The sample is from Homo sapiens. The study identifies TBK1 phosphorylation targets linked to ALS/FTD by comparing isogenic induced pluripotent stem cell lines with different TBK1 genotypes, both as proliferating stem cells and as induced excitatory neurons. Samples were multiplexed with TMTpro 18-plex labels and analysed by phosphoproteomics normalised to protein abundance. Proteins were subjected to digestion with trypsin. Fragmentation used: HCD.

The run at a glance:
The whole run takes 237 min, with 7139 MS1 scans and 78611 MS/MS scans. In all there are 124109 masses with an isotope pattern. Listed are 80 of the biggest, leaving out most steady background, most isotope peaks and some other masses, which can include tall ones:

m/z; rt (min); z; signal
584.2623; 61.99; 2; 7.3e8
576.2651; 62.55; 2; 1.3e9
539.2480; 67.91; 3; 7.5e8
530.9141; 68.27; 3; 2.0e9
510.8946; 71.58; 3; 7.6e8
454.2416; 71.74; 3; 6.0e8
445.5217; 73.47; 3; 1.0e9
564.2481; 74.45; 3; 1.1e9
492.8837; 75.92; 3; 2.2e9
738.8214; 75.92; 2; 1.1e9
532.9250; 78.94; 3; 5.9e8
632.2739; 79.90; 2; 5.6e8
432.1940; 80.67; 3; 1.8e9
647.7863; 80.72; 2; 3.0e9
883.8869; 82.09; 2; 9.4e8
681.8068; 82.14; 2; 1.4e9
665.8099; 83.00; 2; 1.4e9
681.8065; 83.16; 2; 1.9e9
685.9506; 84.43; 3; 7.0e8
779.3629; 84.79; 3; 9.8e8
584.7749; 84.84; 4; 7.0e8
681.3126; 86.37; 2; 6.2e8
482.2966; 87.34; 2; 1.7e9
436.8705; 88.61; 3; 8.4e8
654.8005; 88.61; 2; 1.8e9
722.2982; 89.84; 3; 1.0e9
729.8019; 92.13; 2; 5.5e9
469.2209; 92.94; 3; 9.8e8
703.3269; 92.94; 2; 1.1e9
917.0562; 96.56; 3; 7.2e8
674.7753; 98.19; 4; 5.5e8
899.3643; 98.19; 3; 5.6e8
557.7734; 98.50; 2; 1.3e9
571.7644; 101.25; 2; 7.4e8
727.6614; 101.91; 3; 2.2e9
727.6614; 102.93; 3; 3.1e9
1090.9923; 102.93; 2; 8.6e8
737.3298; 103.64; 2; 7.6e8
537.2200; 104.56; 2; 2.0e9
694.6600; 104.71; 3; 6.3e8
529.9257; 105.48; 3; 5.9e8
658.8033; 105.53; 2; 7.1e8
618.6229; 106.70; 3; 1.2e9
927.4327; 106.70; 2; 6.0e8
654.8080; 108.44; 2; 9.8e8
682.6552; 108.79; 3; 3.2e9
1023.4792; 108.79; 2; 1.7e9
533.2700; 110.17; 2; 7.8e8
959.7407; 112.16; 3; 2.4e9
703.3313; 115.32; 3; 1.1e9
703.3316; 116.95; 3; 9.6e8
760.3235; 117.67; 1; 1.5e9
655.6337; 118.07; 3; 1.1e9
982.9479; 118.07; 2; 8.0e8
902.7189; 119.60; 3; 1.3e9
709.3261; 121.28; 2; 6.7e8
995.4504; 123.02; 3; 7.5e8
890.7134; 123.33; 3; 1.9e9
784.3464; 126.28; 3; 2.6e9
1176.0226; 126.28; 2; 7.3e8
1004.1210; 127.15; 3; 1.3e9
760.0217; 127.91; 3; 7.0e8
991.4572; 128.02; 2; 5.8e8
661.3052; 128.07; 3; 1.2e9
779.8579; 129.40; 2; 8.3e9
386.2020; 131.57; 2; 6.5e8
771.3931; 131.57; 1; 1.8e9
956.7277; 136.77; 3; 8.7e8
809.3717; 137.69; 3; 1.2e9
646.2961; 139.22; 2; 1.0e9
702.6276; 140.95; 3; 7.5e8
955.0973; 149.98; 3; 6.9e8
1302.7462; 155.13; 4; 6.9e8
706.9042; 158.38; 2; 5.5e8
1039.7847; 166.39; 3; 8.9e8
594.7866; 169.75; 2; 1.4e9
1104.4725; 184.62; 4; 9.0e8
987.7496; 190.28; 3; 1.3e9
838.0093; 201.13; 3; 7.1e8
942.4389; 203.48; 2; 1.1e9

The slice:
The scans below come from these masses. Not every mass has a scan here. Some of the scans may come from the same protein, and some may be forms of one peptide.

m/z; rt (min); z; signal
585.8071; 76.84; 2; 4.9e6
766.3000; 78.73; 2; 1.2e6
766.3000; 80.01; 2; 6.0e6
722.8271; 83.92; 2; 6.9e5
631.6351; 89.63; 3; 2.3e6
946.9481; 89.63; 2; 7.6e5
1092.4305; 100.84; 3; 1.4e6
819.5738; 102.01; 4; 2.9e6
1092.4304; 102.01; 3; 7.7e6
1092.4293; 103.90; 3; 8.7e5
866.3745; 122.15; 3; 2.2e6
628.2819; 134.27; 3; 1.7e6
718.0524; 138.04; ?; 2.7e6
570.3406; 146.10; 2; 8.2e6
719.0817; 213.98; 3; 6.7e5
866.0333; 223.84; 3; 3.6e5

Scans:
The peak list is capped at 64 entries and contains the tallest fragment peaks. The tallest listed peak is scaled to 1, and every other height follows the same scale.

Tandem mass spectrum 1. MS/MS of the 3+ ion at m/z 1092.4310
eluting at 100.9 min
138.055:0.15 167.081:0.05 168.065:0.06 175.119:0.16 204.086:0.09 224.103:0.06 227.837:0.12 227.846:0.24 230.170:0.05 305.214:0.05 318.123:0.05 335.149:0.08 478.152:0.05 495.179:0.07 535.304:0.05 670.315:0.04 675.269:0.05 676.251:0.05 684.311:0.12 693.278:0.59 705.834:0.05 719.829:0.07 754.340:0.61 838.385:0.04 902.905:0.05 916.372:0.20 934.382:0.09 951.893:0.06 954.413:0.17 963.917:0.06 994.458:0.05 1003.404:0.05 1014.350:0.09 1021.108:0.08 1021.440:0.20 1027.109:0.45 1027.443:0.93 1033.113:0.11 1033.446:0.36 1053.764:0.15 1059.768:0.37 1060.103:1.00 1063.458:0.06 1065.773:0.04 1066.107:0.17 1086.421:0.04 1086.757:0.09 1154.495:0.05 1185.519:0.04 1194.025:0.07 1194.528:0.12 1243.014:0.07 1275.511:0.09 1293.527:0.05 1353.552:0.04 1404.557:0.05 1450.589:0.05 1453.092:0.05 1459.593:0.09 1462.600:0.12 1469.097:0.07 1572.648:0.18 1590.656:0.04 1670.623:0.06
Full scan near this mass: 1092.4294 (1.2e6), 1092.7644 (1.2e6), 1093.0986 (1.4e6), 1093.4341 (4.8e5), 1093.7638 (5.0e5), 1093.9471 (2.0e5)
Sequences that fit:
1. [TMTpro]-TESGC[Carbamidomethyl]DAEGRAS[Phospho]PAEGSAGSPGS[Phospho]PTC[Carbamidomethyl]C[Carbamidomethyl]R - probable, 90%
2. [TMTpro]-TESGC[Carbamidomethyl]DAEGRAS[Phospho]PAEGSAGS[Phospho]PGSPTC[Carbamidomethyl]C[Carbamidomethyl]R - outside chance, 10%
From: Killer cell lectin-like receptor subfamily G member 2 (KLRG2, A4D1S0)
Annotation under the best match:
1060.103,p-H3PO4+++ M+1
754.340,b12-H3PO4++
693.278,y5
1059.768,p-H3PO4+++
916.372,y8-H3PO4
1572.648,y16-H3PO4
954.413,b6
175.119,y1
684.311,b10++
1086.757,p-NH3+++
1275.511,y13-H3PO4
1014.350,y8
335.149,y2
719.829,b11++
495.179,y3
1243.014,b23-H3PO4++
951.893,b15++
1670.623,y16
675.269,y5-H2O
1404.557,y14-H3PO4
676.251,y5-NH3
1154.495,b8
902.905,b15-H3PO4++
305.214,tag ion
318.123,y2-NH3
535.304,b2
478.152,y3-NH3
1003.404,y9-H3PO4
838.385,b14-H3PO4++
1086.421,p-H2O+++

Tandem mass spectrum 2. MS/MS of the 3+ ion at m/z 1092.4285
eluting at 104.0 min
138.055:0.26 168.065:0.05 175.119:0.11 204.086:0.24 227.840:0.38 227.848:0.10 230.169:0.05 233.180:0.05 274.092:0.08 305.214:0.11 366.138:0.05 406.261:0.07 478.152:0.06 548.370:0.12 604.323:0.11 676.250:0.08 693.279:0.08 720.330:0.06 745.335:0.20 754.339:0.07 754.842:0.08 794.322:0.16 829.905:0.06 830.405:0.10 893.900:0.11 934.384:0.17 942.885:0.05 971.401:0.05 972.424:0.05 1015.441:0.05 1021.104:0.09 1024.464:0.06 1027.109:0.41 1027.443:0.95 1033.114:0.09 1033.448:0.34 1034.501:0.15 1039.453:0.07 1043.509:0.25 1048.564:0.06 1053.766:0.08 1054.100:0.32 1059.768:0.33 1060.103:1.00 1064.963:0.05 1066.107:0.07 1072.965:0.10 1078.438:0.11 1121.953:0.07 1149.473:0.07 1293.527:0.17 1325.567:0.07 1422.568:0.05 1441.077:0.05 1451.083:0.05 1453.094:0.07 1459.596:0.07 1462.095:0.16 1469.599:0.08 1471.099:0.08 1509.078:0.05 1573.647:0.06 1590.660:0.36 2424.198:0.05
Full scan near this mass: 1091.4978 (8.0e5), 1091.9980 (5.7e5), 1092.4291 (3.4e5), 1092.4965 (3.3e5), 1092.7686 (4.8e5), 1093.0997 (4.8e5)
Sequences that fit:
1. [TMTpro]-TES[Phospho]GC[Carbamidomethyl]DAEGRAS[Phospho]PAEGSAGSPGSPTC[Carbamidomethyl]C[Carbamidomethyl]R - probable, 85%
From: Killer cell lectin-like receptor subfamily G member 2 (KLRG2, A4D1S0)
Annotation:
1060.103,p-H3PO4+++ M+1
1590.660,y16
1059.768,p-H3PO4+++
1293.527,y13
934.384,y8
794.322,b12-H3PO4++
175.119,y1
604.323,b3-H3PO4
1078.438,y10
305.214,tag ion
676.250,y5-NH3
693.279,y5
406.261,b1
1149.473,y11
1573.647,y16-NH3
478.152,y3-NH3
942.885,b15-H3PO4++
1422.568,y14
972.424,y20-H3PO4++
971.401,b16-H3PO4++

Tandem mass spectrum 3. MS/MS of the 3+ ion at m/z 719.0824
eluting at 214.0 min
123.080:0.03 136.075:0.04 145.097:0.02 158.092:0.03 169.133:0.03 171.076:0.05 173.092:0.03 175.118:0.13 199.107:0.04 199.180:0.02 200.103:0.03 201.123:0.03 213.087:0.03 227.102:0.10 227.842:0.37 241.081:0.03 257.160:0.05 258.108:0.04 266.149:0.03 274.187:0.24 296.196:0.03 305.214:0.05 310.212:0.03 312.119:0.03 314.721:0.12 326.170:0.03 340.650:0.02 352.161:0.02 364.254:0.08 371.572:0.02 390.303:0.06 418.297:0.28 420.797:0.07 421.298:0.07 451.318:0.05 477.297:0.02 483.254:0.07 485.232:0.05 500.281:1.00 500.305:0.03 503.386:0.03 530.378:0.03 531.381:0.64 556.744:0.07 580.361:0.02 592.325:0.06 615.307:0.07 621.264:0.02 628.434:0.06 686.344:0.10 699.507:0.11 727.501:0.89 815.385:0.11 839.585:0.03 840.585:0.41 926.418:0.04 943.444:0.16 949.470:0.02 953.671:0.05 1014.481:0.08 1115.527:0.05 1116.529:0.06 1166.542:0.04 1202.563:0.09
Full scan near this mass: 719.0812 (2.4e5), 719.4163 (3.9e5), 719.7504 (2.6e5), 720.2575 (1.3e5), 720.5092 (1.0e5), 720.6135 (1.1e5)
Sequences that fit:
1. [TMTpro]-LLPVLLSTAQEADPEVR - secure, 99%
From: Importin-4 (IPO4, Q8TEX9)
Annotation:
500.281,y4
727.501,b4
531.381,b2
840.585,b5
418.297,b1
274.187,y2
943.444,y8
175.118,y1
815.385,y7
699.507,a4
686.344,y6
227.102,int PE
1202.563,y11
1014.481,y9
483.254,y4-NH3
615.307,y5
390.303,a1
628.434,b3
1116.529,y10 M+1
953.671,b6
257.160,y2-NH3
305.214,tag ion
1115.527,y10
199.107,int PE-CO
926.418,y8-NH3
258.108,int QE
213.087,int DP
201.123,int LS
326.170,int PEV
200.103,int AQ
173.092,int TA
158.092,y1-NH3
503.386,a2
310.212,int LPV
145.097,int TA-CO

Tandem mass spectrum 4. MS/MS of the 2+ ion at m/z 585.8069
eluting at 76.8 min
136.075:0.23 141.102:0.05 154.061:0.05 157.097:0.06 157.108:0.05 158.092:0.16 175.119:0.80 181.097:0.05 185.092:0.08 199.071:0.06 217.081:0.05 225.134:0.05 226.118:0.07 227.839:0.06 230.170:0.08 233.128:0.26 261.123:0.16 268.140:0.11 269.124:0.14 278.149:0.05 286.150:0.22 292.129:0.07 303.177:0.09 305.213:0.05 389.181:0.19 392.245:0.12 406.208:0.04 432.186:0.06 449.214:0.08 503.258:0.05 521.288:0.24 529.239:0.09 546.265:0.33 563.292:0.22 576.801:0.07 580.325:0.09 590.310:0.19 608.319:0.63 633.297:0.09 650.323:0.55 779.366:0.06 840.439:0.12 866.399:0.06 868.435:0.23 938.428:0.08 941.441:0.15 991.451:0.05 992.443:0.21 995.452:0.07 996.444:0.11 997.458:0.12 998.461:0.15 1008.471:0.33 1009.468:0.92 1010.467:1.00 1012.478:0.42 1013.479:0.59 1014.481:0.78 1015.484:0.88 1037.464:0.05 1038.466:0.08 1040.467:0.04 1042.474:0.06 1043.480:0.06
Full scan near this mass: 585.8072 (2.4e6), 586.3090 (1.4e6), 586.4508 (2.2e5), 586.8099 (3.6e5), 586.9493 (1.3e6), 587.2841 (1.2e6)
Sequences that fit:
1. [TMTpro]-SESPYQR - secure, 99%
From: Importin-4 (IPO4, Q8TEX9)
Annotation:
175.119,y1
608.319,b3
650.323,y5
546.265,y4-NH3
521.288,b2
868.435,b5
136.075,Imm-Y
286.150,y2-NH3
563.292,y4
590.310,b3-H2O
389.181,int PYQ
158.092,y1-NH3
392.245,b1
840.439,a5
580.325,a3
633.297,y5-NH3
303.177,y2
449.214,y3-NH3
576.801,p-H2O++
779.366,y6
305.213,tag ion
157.108,y1-H2O

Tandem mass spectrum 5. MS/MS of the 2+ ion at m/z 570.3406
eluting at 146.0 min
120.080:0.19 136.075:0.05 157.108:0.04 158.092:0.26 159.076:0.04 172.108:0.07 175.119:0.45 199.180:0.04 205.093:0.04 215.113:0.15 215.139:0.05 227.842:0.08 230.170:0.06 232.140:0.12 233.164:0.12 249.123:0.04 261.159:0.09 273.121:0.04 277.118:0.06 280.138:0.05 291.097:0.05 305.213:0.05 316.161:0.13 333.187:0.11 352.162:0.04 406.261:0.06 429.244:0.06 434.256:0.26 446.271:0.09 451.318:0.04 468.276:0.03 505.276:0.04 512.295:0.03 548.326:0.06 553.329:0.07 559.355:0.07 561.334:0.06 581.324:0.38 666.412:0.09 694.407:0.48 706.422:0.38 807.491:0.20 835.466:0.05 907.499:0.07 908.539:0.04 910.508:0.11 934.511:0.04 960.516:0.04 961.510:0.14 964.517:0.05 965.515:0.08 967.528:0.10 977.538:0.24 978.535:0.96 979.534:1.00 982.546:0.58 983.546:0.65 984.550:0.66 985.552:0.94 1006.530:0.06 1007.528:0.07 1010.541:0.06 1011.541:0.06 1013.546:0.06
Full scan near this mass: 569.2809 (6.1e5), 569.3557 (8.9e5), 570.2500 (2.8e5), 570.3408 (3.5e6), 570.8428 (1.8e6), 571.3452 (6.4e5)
Sequences that fit:
1. [TMTpro]-EFLLTGR - secure, 99%
From: Importin-4 (IPO4, Q8TEX9)
Annotation:
694.407,b3
175.119,y1
581.324,b2
706.422,y6
158.092,y1-NH3
434.256,b1
807.491,b4
120.080,Imm-F
215.113,y2-NH3
316.161,y3-NH3
232.140,y2
333.187,y3
666.412,a3
446.271,y4
559.355,y5
553.329,a2
561.334,p-H2O++
429.244,y4-NH3
406.261,a1
305.213,tag ion
908.539,b5
157.108,y1-H2O

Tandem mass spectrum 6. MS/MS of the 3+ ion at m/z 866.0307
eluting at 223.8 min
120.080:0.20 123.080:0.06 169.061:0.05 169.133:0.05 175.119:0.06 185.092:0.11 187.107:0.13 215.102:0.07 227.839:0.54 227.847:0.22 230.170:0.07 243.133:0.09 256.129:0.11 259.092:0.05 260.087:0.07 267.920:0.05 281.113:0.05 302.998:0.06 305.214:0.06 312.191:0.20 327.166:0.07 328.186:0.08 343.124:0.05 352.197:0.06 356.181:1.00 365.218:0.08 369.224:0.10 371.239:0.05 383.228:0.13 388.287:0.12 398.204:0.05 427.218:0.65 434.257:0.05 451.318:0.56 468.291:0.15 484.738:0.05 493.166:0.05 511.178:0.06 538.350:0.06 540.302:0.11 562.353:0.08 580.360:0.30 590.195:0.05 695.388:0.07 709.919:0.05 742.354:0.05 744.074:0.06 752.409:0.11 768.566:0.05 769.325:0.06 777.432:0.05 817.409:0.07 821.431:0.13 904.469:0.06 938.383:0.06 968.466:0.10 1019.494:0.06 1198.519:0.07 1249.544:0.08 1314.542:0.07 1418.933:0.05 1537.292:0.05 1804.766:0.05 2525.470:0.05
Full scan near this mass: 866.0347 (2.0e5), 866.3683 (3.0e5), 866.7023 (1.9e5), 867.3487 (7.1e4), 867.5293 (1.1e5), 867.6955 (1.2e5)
Sequences that fit: unidentified

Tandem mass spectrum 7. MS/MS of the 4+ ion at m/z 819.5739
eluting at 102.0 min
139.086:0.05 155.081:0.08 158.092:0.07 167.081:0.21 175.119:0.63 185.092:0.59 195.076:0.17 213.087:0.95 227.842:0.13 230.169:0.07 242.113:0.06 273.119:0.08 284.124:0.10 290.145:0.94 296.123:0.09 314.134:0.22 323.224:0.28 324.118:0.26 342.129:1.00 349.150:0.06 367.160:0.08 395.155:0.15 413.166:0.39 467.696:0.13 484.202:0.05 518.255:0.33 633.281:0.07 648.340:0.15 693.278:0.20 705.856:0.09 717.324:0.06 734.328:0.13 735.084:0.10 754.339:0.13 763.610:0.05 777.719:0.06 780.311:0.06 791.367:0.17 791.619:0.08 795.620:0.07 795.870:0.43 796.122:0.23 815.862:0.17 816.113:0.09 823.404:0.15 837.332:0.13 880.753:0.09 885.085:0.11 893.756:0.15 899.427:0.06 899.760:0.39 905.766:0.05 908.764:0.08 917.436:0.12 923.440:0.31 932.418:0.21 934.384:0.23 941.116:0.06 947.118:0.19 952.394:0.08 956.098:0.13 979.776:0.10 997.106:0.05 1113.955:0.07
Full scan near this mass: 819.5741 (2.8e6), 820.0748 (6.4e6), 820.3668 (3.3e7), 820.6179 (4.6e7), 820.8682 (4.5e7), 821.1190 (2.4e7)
Sequences that fit:
1. [TMTpro]-TES[Phospho]GC[Carbamidomethyl]DAEGRASPAEGSAGS[Phospho]PGSPTC[Carbamidomethyl]C[Carbamidomethyl]R - outside chance, 25%
2. [TMTpro]-T[Phospho]ESGC[Carbamidomethyl]DAEGRASPAEGSAGS[Phospho]PGSPTC[Carbamidomethyl]C[Carbamidomethyl]R - outside chance, 10%
3. [TMTpro]-TESGC[Carbamidomethyl]DAEGRAS[Phospho]PAEGSAGS[Phospho]PGSPTC[Carbamidomethyl]C[Carbamidomethyl]R - outside chance, 10%
From: Killer cell lectin-like receptor subfamily G member 2 (KLRG2, A4D1S0), if the peptide is right
Annotation under the best match:
175.119,y1
934.384,y8
693.278,y5
467.696,y8++
837.332,y7
754.339,b12-H3PO4++
158.092,y1-NH3
780.311,y6

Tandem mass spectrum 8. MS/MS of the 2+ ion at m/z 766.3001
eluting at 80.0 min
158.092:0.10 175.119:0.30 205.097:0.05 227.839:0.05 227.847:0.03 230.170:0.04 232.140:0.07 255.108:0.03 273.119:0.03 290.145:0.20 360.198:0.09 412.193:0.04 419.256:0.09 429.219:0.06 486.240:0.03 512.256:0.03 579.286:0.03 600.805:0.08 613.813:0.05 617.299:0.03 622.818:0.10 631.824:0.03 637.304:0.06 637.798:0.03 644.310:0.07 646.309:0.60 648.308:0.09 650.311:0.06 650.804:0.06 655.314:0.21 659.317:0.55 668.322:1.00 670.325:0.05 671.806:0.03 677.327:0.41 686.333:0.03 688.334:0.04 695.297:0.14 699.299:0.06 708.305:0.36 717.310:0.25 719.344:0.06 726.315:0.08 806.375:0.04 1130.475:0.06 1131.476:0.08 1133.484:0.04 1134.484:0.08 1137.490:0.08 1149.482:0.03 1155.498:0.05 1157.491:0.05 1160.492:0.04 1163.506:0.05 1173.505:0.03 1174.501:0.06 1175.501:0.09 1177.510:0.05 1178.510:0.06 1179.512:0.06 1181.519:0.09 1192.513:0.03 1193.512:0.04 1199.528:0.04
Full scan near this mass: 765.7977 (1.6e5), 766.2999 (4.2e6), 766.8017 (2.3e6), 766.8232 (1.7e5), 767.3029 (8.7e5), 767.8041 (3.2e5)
Sequences that fit:
1. [TMTpro]-NC[Carbamidomethyl]S[Phospho]ASTS[Phospho]QGR - probable, 95%
From: ADP-ribosylation factor-like protein 6-interacting protein 4 (ARL6IP4, Q66PJ3)
Annotation:
175.119,y1
717.310,p-H3PO4++
158.092,y1-NH3
648.308,b3-H3PO4
419.256,b1
360.198,y3
232.140,y2
429.219,y4-H3PO4
719.344,b4-H3PO4
806.375,b5-H3PO4
688.334,y7-H3PO4
617.299,y6-H3PO4
579.286,b2

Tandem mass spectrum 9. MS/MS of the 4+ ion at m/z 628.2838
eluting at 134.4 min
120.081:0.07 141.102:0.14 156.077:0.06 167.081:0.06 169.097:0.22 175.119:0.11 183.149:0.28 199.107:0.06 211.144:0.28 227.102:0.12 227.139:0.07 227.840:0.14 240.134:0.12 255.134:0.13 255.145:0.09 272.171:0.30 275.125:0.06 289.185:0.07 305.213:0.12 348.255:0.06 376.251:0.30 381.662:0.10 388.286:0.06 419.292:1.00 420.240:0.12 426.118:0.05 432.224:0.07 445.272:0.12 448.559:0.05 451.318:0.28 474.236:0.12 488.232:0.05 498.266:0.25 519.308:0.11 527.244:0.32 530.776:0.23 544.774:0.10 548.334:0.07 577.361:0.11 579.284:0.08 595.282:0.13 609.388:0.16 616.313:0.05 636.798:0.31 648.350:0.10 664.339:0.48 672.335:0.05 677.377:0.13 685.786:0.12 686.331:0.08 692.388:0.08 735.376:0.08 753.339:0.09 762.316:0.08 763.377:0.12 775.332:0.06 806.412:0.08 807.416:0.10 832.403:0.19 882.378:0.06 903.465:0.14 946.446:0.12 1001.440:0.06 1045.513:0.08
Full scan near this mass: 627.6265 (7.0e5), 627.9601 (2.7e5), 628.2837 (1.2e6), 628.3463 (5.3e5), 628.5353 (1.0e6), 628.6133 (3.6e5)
Sequences that fit: no peptide assigned

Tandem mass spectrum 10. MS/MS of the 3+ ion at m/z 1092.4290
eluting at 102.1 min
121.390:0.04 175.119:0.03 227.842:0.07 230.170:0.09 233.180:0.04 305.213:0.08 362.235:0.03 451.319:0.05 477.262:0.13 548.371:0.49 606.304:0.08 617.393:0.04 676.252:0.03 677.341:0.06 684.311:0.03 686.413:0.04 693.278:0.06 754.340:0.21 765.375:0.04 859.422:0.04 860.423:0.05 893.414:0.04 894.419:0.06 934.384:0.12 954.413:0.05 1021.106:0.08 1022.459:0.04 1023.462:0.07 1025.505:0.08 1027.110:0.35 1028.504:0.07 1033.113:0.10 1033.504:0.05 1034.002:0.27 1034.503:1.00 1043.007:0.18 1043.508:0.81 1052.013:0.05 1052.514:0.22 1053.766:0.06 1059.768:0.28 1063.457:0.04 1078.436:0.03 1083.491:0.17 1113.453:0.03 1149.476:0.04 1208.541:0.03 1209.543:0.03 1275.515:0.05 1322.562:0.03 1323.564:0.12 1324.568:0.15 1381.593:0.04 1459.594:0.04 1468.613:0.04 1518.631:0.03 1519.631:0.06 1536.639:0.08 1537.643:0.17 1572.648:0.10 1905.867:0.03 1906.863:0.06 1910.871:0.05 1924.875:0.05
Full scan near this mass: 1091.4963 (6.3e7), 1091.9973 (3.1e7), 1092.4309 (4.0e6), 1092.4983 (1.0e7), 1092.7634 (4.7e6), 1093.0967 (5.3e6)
Same precursor as scan 2, but 2 min earlier. A modification may sit on another residue here, which would move the fragments between the two sites. Shared peaks include scan 2's y1, y5, y8, y10 and y11.
Sequences that fit:
1. [TMTpro]-TESGC[Carbamidomethyl]DAEGRAS[Phospho]PAEGS[Phospho]AGSPGSPTC[Carbamidomethyl]C[Carbamidomethyl]R - probable, 90%
From: Killer cell lectin-like receptor subfamily G member 2 (KLRG2, A4D1S0)
Annotation:
1059.768,p-H3PO4+++
754.340,b12-H3PO4++
934.384,y8
1572.648,y16-H3PO4
305.213,tag ion
693.278,y5
1275.515,y13-H3PO4
954.413,b6
1149.476,y11
684.311,b10++
175.119,y1
676.252,y5-NH3
1078.436,y10

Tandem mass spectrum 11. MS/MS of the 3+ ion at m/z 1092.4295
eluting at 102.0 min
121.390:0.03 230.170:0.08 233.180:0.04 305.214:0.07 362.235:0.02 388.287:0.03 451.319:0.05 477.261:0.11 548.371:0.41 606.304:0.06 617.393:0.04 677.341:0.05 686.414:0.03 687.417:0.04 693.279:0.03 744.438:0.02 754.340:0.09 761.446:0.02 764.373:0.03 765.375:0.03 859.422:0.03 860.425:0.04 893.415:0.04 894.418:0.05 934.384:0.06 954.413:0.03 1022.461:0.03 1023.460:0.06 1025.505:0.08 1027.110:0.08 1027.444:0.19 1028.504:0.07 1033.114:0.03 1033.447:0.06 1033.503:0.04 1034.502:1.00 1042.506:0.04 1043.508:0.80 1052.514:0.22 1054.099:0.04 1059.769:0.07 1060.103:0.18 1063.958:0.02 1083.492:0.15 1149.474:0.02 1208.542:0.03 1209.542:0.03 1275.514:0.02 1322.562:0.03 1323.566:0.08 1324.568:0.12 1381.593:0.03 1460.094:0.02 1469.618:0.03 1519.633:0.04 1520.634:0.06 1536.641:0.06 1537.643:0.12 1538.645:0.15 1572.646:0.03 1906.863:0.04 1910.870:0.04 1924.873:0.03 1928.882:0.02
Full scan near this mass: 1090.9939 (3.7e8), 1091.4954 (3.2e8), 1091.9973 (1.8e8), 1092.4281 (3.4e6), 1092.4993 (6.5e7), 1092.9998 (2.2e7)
Sequences that fit:
1. [TMTpro]-TESGC[Carbamidomethyl]DAEGRAS[Phospho]PAEGS[Phospho]AGSPGSPTC[Carbamidomethyl]C[Carbamidomethyl]R - uncertain, 45%
2. [TMTpro]-TESGC[Carbamidomethyl]DAEGRAS[Phospho]PAEGSAGS[Phospho]PGSPTC[Carbamidomethyl]C[Carbamidomethyl]R - outside chance, 10%
From: Killer cell lectin-like receptor subfamily G member 2 (KLRG2, A4D1S0), if the peptide is right
Annotation under the best match:
1060.103,p-H3PO4+++ M+1
754.340,b12-H3PO4++
1059.769,p-H3PO4+++
305.214,tag ion
934.384,y8
1572.646,y16-H3PO4
954.413,b6
693.279,y5
1275.514,y13-H3PO4
1149.474,y11

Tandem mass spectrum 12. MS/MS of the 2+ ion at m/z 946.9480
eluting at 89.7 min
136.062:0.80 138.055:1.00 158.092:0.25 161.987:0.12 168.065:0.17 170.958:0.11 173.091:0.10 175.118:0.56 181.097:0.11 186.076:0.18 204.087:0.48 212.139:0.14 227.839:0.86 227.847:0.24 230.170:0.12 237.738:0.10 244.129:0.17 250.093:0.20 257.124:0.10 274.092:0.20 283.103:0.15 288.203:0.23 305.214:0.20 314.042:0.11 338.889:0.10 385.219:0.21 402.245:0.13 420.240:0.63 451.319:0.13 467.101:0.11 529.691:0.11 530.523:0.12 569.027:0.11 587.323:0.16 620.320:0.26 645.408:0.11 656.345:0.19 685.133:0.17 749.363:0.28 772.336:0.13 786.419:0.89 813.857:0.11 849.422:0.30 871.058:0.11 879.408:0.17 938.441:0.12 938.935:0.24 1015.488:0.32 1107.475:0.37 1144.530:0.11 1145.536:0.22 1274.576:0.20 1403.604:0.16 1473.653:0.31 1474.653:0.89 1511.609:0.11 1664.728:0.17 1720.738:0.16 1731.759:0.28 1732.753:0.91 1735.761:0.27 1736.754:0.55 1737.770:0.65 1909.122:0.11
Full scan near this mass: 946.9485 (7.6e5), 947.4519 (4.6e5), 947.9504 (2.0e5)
Sequences that fit:
1. [TMTpro]-DAEEEGGDQAGQNIR - secure, 99%
From: Pre-mRNA-splicing factor ATP-dependent RNA helicase PRP16 (DHX38, Q92620)
Annotation:
786.419,y7
420.240,b1
175.118,y1
1107.475,b8
1015.488,y10
1473.653,y14
749.363,b4
620.320,b3
158.092,y1-NH3
938.935,p-NH3++ M+1
288.203,y2
385.219,y3-NH3
305.214,tag ion
587.323,y5
402.245,y3
938.441,p-NH3++
1144.530,y11
257.124,int QAG

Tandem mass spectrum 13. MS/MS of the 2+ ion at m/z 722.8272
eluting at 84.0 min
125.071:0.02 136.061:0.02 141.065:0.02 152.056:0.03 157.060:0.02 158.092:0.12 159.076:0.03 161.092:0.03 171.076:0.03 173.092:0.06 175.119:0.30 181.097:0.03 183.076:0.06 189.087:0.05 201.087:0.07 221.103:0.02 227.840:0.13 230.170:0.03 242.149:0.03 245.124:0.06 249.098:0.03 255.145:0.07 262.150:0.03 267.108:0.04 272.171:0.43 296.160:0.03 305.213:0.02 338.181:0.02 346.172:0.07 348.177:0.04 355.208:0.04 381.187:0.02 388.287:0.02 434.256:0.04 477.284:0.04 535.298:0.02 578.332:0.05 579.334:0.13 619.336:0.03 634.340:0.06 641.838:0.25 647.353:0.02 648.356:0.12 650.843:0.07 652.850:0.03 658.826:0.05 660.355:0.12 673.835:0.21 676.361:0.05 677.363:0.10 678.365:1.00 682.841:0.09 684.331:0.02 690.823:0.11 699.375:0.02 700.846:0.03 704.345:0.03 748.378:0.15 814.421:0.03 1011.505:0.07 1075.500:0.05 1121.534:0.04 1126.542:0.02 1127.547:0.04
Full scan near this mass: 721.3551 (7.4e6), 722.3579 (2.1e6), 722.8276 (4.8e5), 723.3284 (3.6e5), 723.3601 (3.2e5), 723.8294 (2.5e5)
Sequences that fit:
1. [TMTpro]-EQGEPM[Oxidation]T[Phospho]PR - secure, 99%
From: Pre-mRNA-splicing factor ATP-dependent RNA helicase PRP16 (DHX38, Q92620)
Annotation:
272.171,y2
175.119,y1
673.835,p-H3PO4++
748.378,b4
158.092,y1-NH3
690.823,p-CH4SO++
255.145,y2-NH3
1075.500,b7-H3PO4
434.256,b1
355.208,y3-H3PO4
619.336,b3
305.213,tag ion

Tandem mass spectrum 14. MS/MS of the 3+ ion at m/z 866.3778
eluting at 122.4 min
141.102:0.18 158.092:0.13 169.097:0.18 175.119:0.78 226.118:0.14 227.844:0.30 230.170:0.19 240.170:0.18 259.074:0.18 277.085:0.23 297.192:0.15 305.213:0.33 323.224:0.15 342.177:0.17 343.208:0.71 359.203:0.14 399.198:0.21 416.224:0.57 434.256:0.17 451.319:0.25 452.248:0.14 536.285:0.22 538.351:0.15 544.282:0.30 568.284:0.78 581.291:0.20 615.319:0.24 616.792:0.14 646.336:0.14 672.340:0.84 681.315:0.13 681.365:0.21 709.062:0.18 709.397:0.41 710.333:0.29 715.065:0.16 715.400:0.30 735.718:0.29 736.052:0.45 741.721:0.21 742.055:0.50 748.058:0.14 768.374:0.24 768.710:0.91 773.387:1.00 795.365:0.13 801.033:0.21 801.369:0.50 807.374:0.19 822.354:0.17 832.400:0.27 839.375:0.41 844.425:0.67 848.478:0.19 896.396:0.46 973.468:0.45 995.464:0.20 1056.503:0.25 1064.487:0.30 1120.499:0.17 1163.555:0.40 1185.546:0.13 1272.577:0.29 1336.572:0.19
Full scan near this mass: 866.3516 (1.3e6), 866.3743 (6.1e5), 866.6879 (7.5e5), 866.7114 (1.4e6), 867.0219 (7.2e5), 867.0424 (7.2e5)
Sequences that fit:
1. [TMTpro]-M[Oxidation]EEEGVS[Phospho]VSEM[Oxidation]EATGAQGPSR - secure, 98%
From: Centromere protein T (CENPT, Q96BT3)
Annotation:
773.387,y8
672.340,y7
175.119,y1
844.425,y9
416.224,y4
896.396,b5
973.468,y10
839.375,b4
1163.555,b8-H3PO4
305.213,tag ion
1064.487,b7-H3PO4
544.282,y5
1272.577,y13-CH4SO
710.333,b3
832.400,b5-CH4SO
1056.503,y11-CH4SO
615.319,y6
277.085,int EM[Oxidation]
399.198,y4-NH3
581.291,b2
995.464,b6
1336.572,y13
259.074,int EM[Oxidation]-H2O
1120.499,y11
342.177,y3-NH3
359.203,y3
452.248,b1
646.336,b3-CH4SO
1185.546,y12-CH4SO
158.092,y1-NH3

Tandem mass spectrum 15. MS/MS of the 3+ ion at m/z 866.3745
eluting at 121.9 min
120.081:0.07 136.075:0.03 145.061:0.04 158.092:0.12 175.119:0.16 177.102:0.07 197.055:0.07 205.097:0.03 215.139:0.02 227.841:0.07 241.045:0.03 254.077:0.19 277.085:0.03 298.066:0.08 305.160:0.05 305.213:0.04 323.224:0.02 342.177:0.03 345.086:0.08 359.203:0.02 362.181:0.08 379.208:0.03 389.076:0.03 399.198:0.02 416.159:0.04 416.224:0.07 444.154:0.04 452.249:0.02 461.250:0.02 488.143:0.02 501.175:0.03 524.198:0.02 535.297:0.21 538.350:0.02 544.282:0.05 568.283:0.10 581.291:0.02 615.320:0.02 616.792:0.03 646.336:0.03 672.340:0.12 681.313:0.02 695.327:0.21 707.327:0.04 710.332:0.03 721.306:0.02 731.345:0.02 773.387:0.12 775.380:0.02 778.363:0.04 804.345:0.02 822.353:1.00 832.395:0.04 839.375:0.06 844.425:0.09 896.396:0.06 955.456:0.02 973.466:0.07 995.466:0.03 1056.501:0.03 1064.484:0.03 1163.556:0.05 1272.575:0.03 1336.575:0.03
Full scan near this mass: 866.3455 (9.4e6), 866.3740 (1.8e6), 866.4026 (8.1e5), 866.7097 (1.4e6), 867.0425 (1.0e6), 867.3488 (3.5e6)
The same precursor as scan 14. Recurring here: that scan's y4, y5, y6, y7, y8, y9, y10 and y13.
Sequences that fit:
1. [TMTpro]-M[Oxidation]EEEGVS[Phospho]VSEM[Oxidation]EATGAQGPSR - secure, 98%
From: Centromere protein T (CENPT, Q96BT3)
Annotation:
175.119,y1
672.340,y7
773.387,y8
158.092,y1-NH3
844.425,y9
416.224,y4
973.466,y10
896.396,b5
839.375,b4
1163.556,b8-H3PO4
544.282,y5
832.395,b5-CH4SO
305.213,tag ion
710.332,b3
1272.575,y13-CH4SO
646.336,b3-CH4SO
1064.484,b7-H3PO4
1336.575,y13
995.466,b6
342.177,y3-NH3
1056.501,y11-CH4SO
775.380,b4-CH4SO
359.203,y3
581.291,b2
955.456,y10-H2O
399.198,y4-NH3
615.320,y6
452.249,b1

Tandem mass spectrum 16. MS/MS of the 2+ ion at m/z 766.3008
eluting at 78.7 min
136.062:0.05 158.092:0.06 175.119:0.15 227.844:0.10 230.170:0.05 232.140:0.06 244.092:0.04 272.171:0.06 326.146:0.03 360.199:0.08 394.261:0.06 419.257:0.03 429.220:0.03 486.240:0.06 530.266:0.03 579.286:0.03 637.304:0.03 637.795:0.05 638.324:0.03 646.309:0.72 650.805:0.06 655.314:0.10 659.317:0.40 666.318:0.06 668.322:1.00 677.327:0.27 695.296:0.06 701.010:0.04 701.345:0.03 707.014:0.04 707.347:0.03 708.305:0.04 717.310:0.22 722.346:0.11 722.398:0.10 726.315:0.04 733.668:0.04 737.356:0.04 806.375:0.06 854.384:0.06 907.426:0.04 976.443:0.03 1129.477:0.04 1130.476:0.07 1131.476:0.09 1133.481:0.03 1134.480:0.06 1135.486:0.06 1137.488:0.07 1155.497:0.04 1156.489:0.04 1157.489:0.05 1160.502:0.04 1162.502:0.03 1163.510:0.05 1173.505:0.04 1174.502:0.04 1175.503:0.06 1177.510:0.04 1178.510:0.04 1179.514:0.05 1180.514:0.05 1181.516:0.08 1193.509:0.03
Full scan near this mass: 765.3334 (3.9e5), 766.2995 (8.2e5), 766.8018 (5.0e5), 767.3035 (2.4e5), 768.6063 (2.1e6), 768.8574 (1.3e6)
The same precursor as scan 8. A modification may sit on another residue here, which would move the fragments between the two sites. Recurring here: scan 8's b1, b2, y1, y2 and y3.
Sequences that fit:
1. [TMTpro]-NC[Carbamidomethyl]SAS[Phospho]TS[Phospho]QGR - probable, 95%
From: ADP-ribosylation factor-like protein 6-interacting protein 4 (ARL6IP4, Q66PJ3)
Annotation:
717.310,p-H3PO4++
175.119,y1
360.199,y3
158.092,y1-NH3
806.375,b5-H3PO4
232.140,y2
666.318,b3
737.356,b4
907.426,b6-H3PO4
530.266,y5-H3PO4
419.257,b1
429.220,y4-H3PO4
579.286,b2
638.324,a3

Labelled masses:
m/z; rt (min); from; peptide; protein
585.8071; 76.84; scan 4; [TMTpro]-SESPYQR; IPO4
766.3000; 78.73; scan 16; [TMTpro]-NC[Carbamidomethyl]SAS[Phospho]TS[Phospho]QGR; ARL6IP4
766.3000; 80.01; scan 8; [TMTpro]-NC[Carbamidomethyl]S[Phospho]ASTS[Phospho]QGR; ARL6IP4
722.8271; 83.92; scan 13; [TMTpro]-EQGEPM[Oxidation]T[Phospho]PR; DHX38
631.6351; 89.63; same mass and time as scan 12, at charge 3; [TMTpro]-DAEEEGGDQAGQNIR; DHX38
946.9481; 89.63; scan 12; [TMTpro]-DAEEEGGDQAGQNIR; DHX38
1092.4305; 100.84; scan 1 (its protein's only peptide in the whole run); [TMTpro]-TESGC[Carbamidomethyl]DAEGRAS[Phospho]PAEGSAGSPGS[Phospho]PTC[Carbamidomethyl]C[Carbamidomethyl]R (site uncertain); KLRG2 (rests on one peptide)
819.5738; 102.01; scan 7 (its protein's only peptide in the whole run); [TMTpro]-TES[Phospho]GC[Carbamidomethyl]DAEGRASPAEGSAGS[Phospho]PGSPTC[Carbamidomethyl]C[Carbamidomethyl]R (only a guess); KLRG2, if the peptide is right (rests on one peptide)
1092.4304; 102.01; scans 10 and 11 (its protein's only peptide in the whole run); [TMTpro]-TESGC[Carbamidomethyl]DAEGRAS[Phospho]PAEGS[Phospho]AGSPGSPTC[Carbamidomethyl]C[Carbamidomethyl]R; KLRG2 (rests on one peptide)
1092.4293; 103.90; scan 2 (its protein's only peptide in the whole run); [TMTpro]-TES[Phospho]GC[Carbamidomethyl]DAEGRAS[Phospho]PAEGSAGSPGSPTC[Carbamidomethyl]C[Carbamidomethyl]R; KLRG2 (rests on one peptide)
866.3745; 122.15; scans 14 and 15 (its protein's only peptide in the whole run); [TMTpro]-M[Oxidation]EEEGVS[Phospho]VSEM[Oxidation]EATGAQGPSR; CENPT (rests on one peptide)
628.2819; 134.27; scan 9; not assigned; -
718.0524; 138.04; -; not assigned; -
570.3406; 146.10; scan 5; [TMTpro]-EFLLTGR; IPO4
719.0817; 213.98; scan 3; [TMTpro]-LLPVLLSTAQEADPEVR; IPO4
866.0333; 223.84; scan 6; not assigned; -

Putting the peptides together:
- Scans 3, 4 and 5: 3 peptides of Importin-4 (IPO4, Q8TEX9). These scans cover residues 363-369, 528-534 and 900-916 of its 1081 residues.
- Scans 12 and 13: 2 peptides of Pre-mRNA-splicing factor ATP-dependent RNA helicase PRP16 (DHX38, Q92620). These scans cover residues 91-105 and 1211-1219 of its 1227 residues.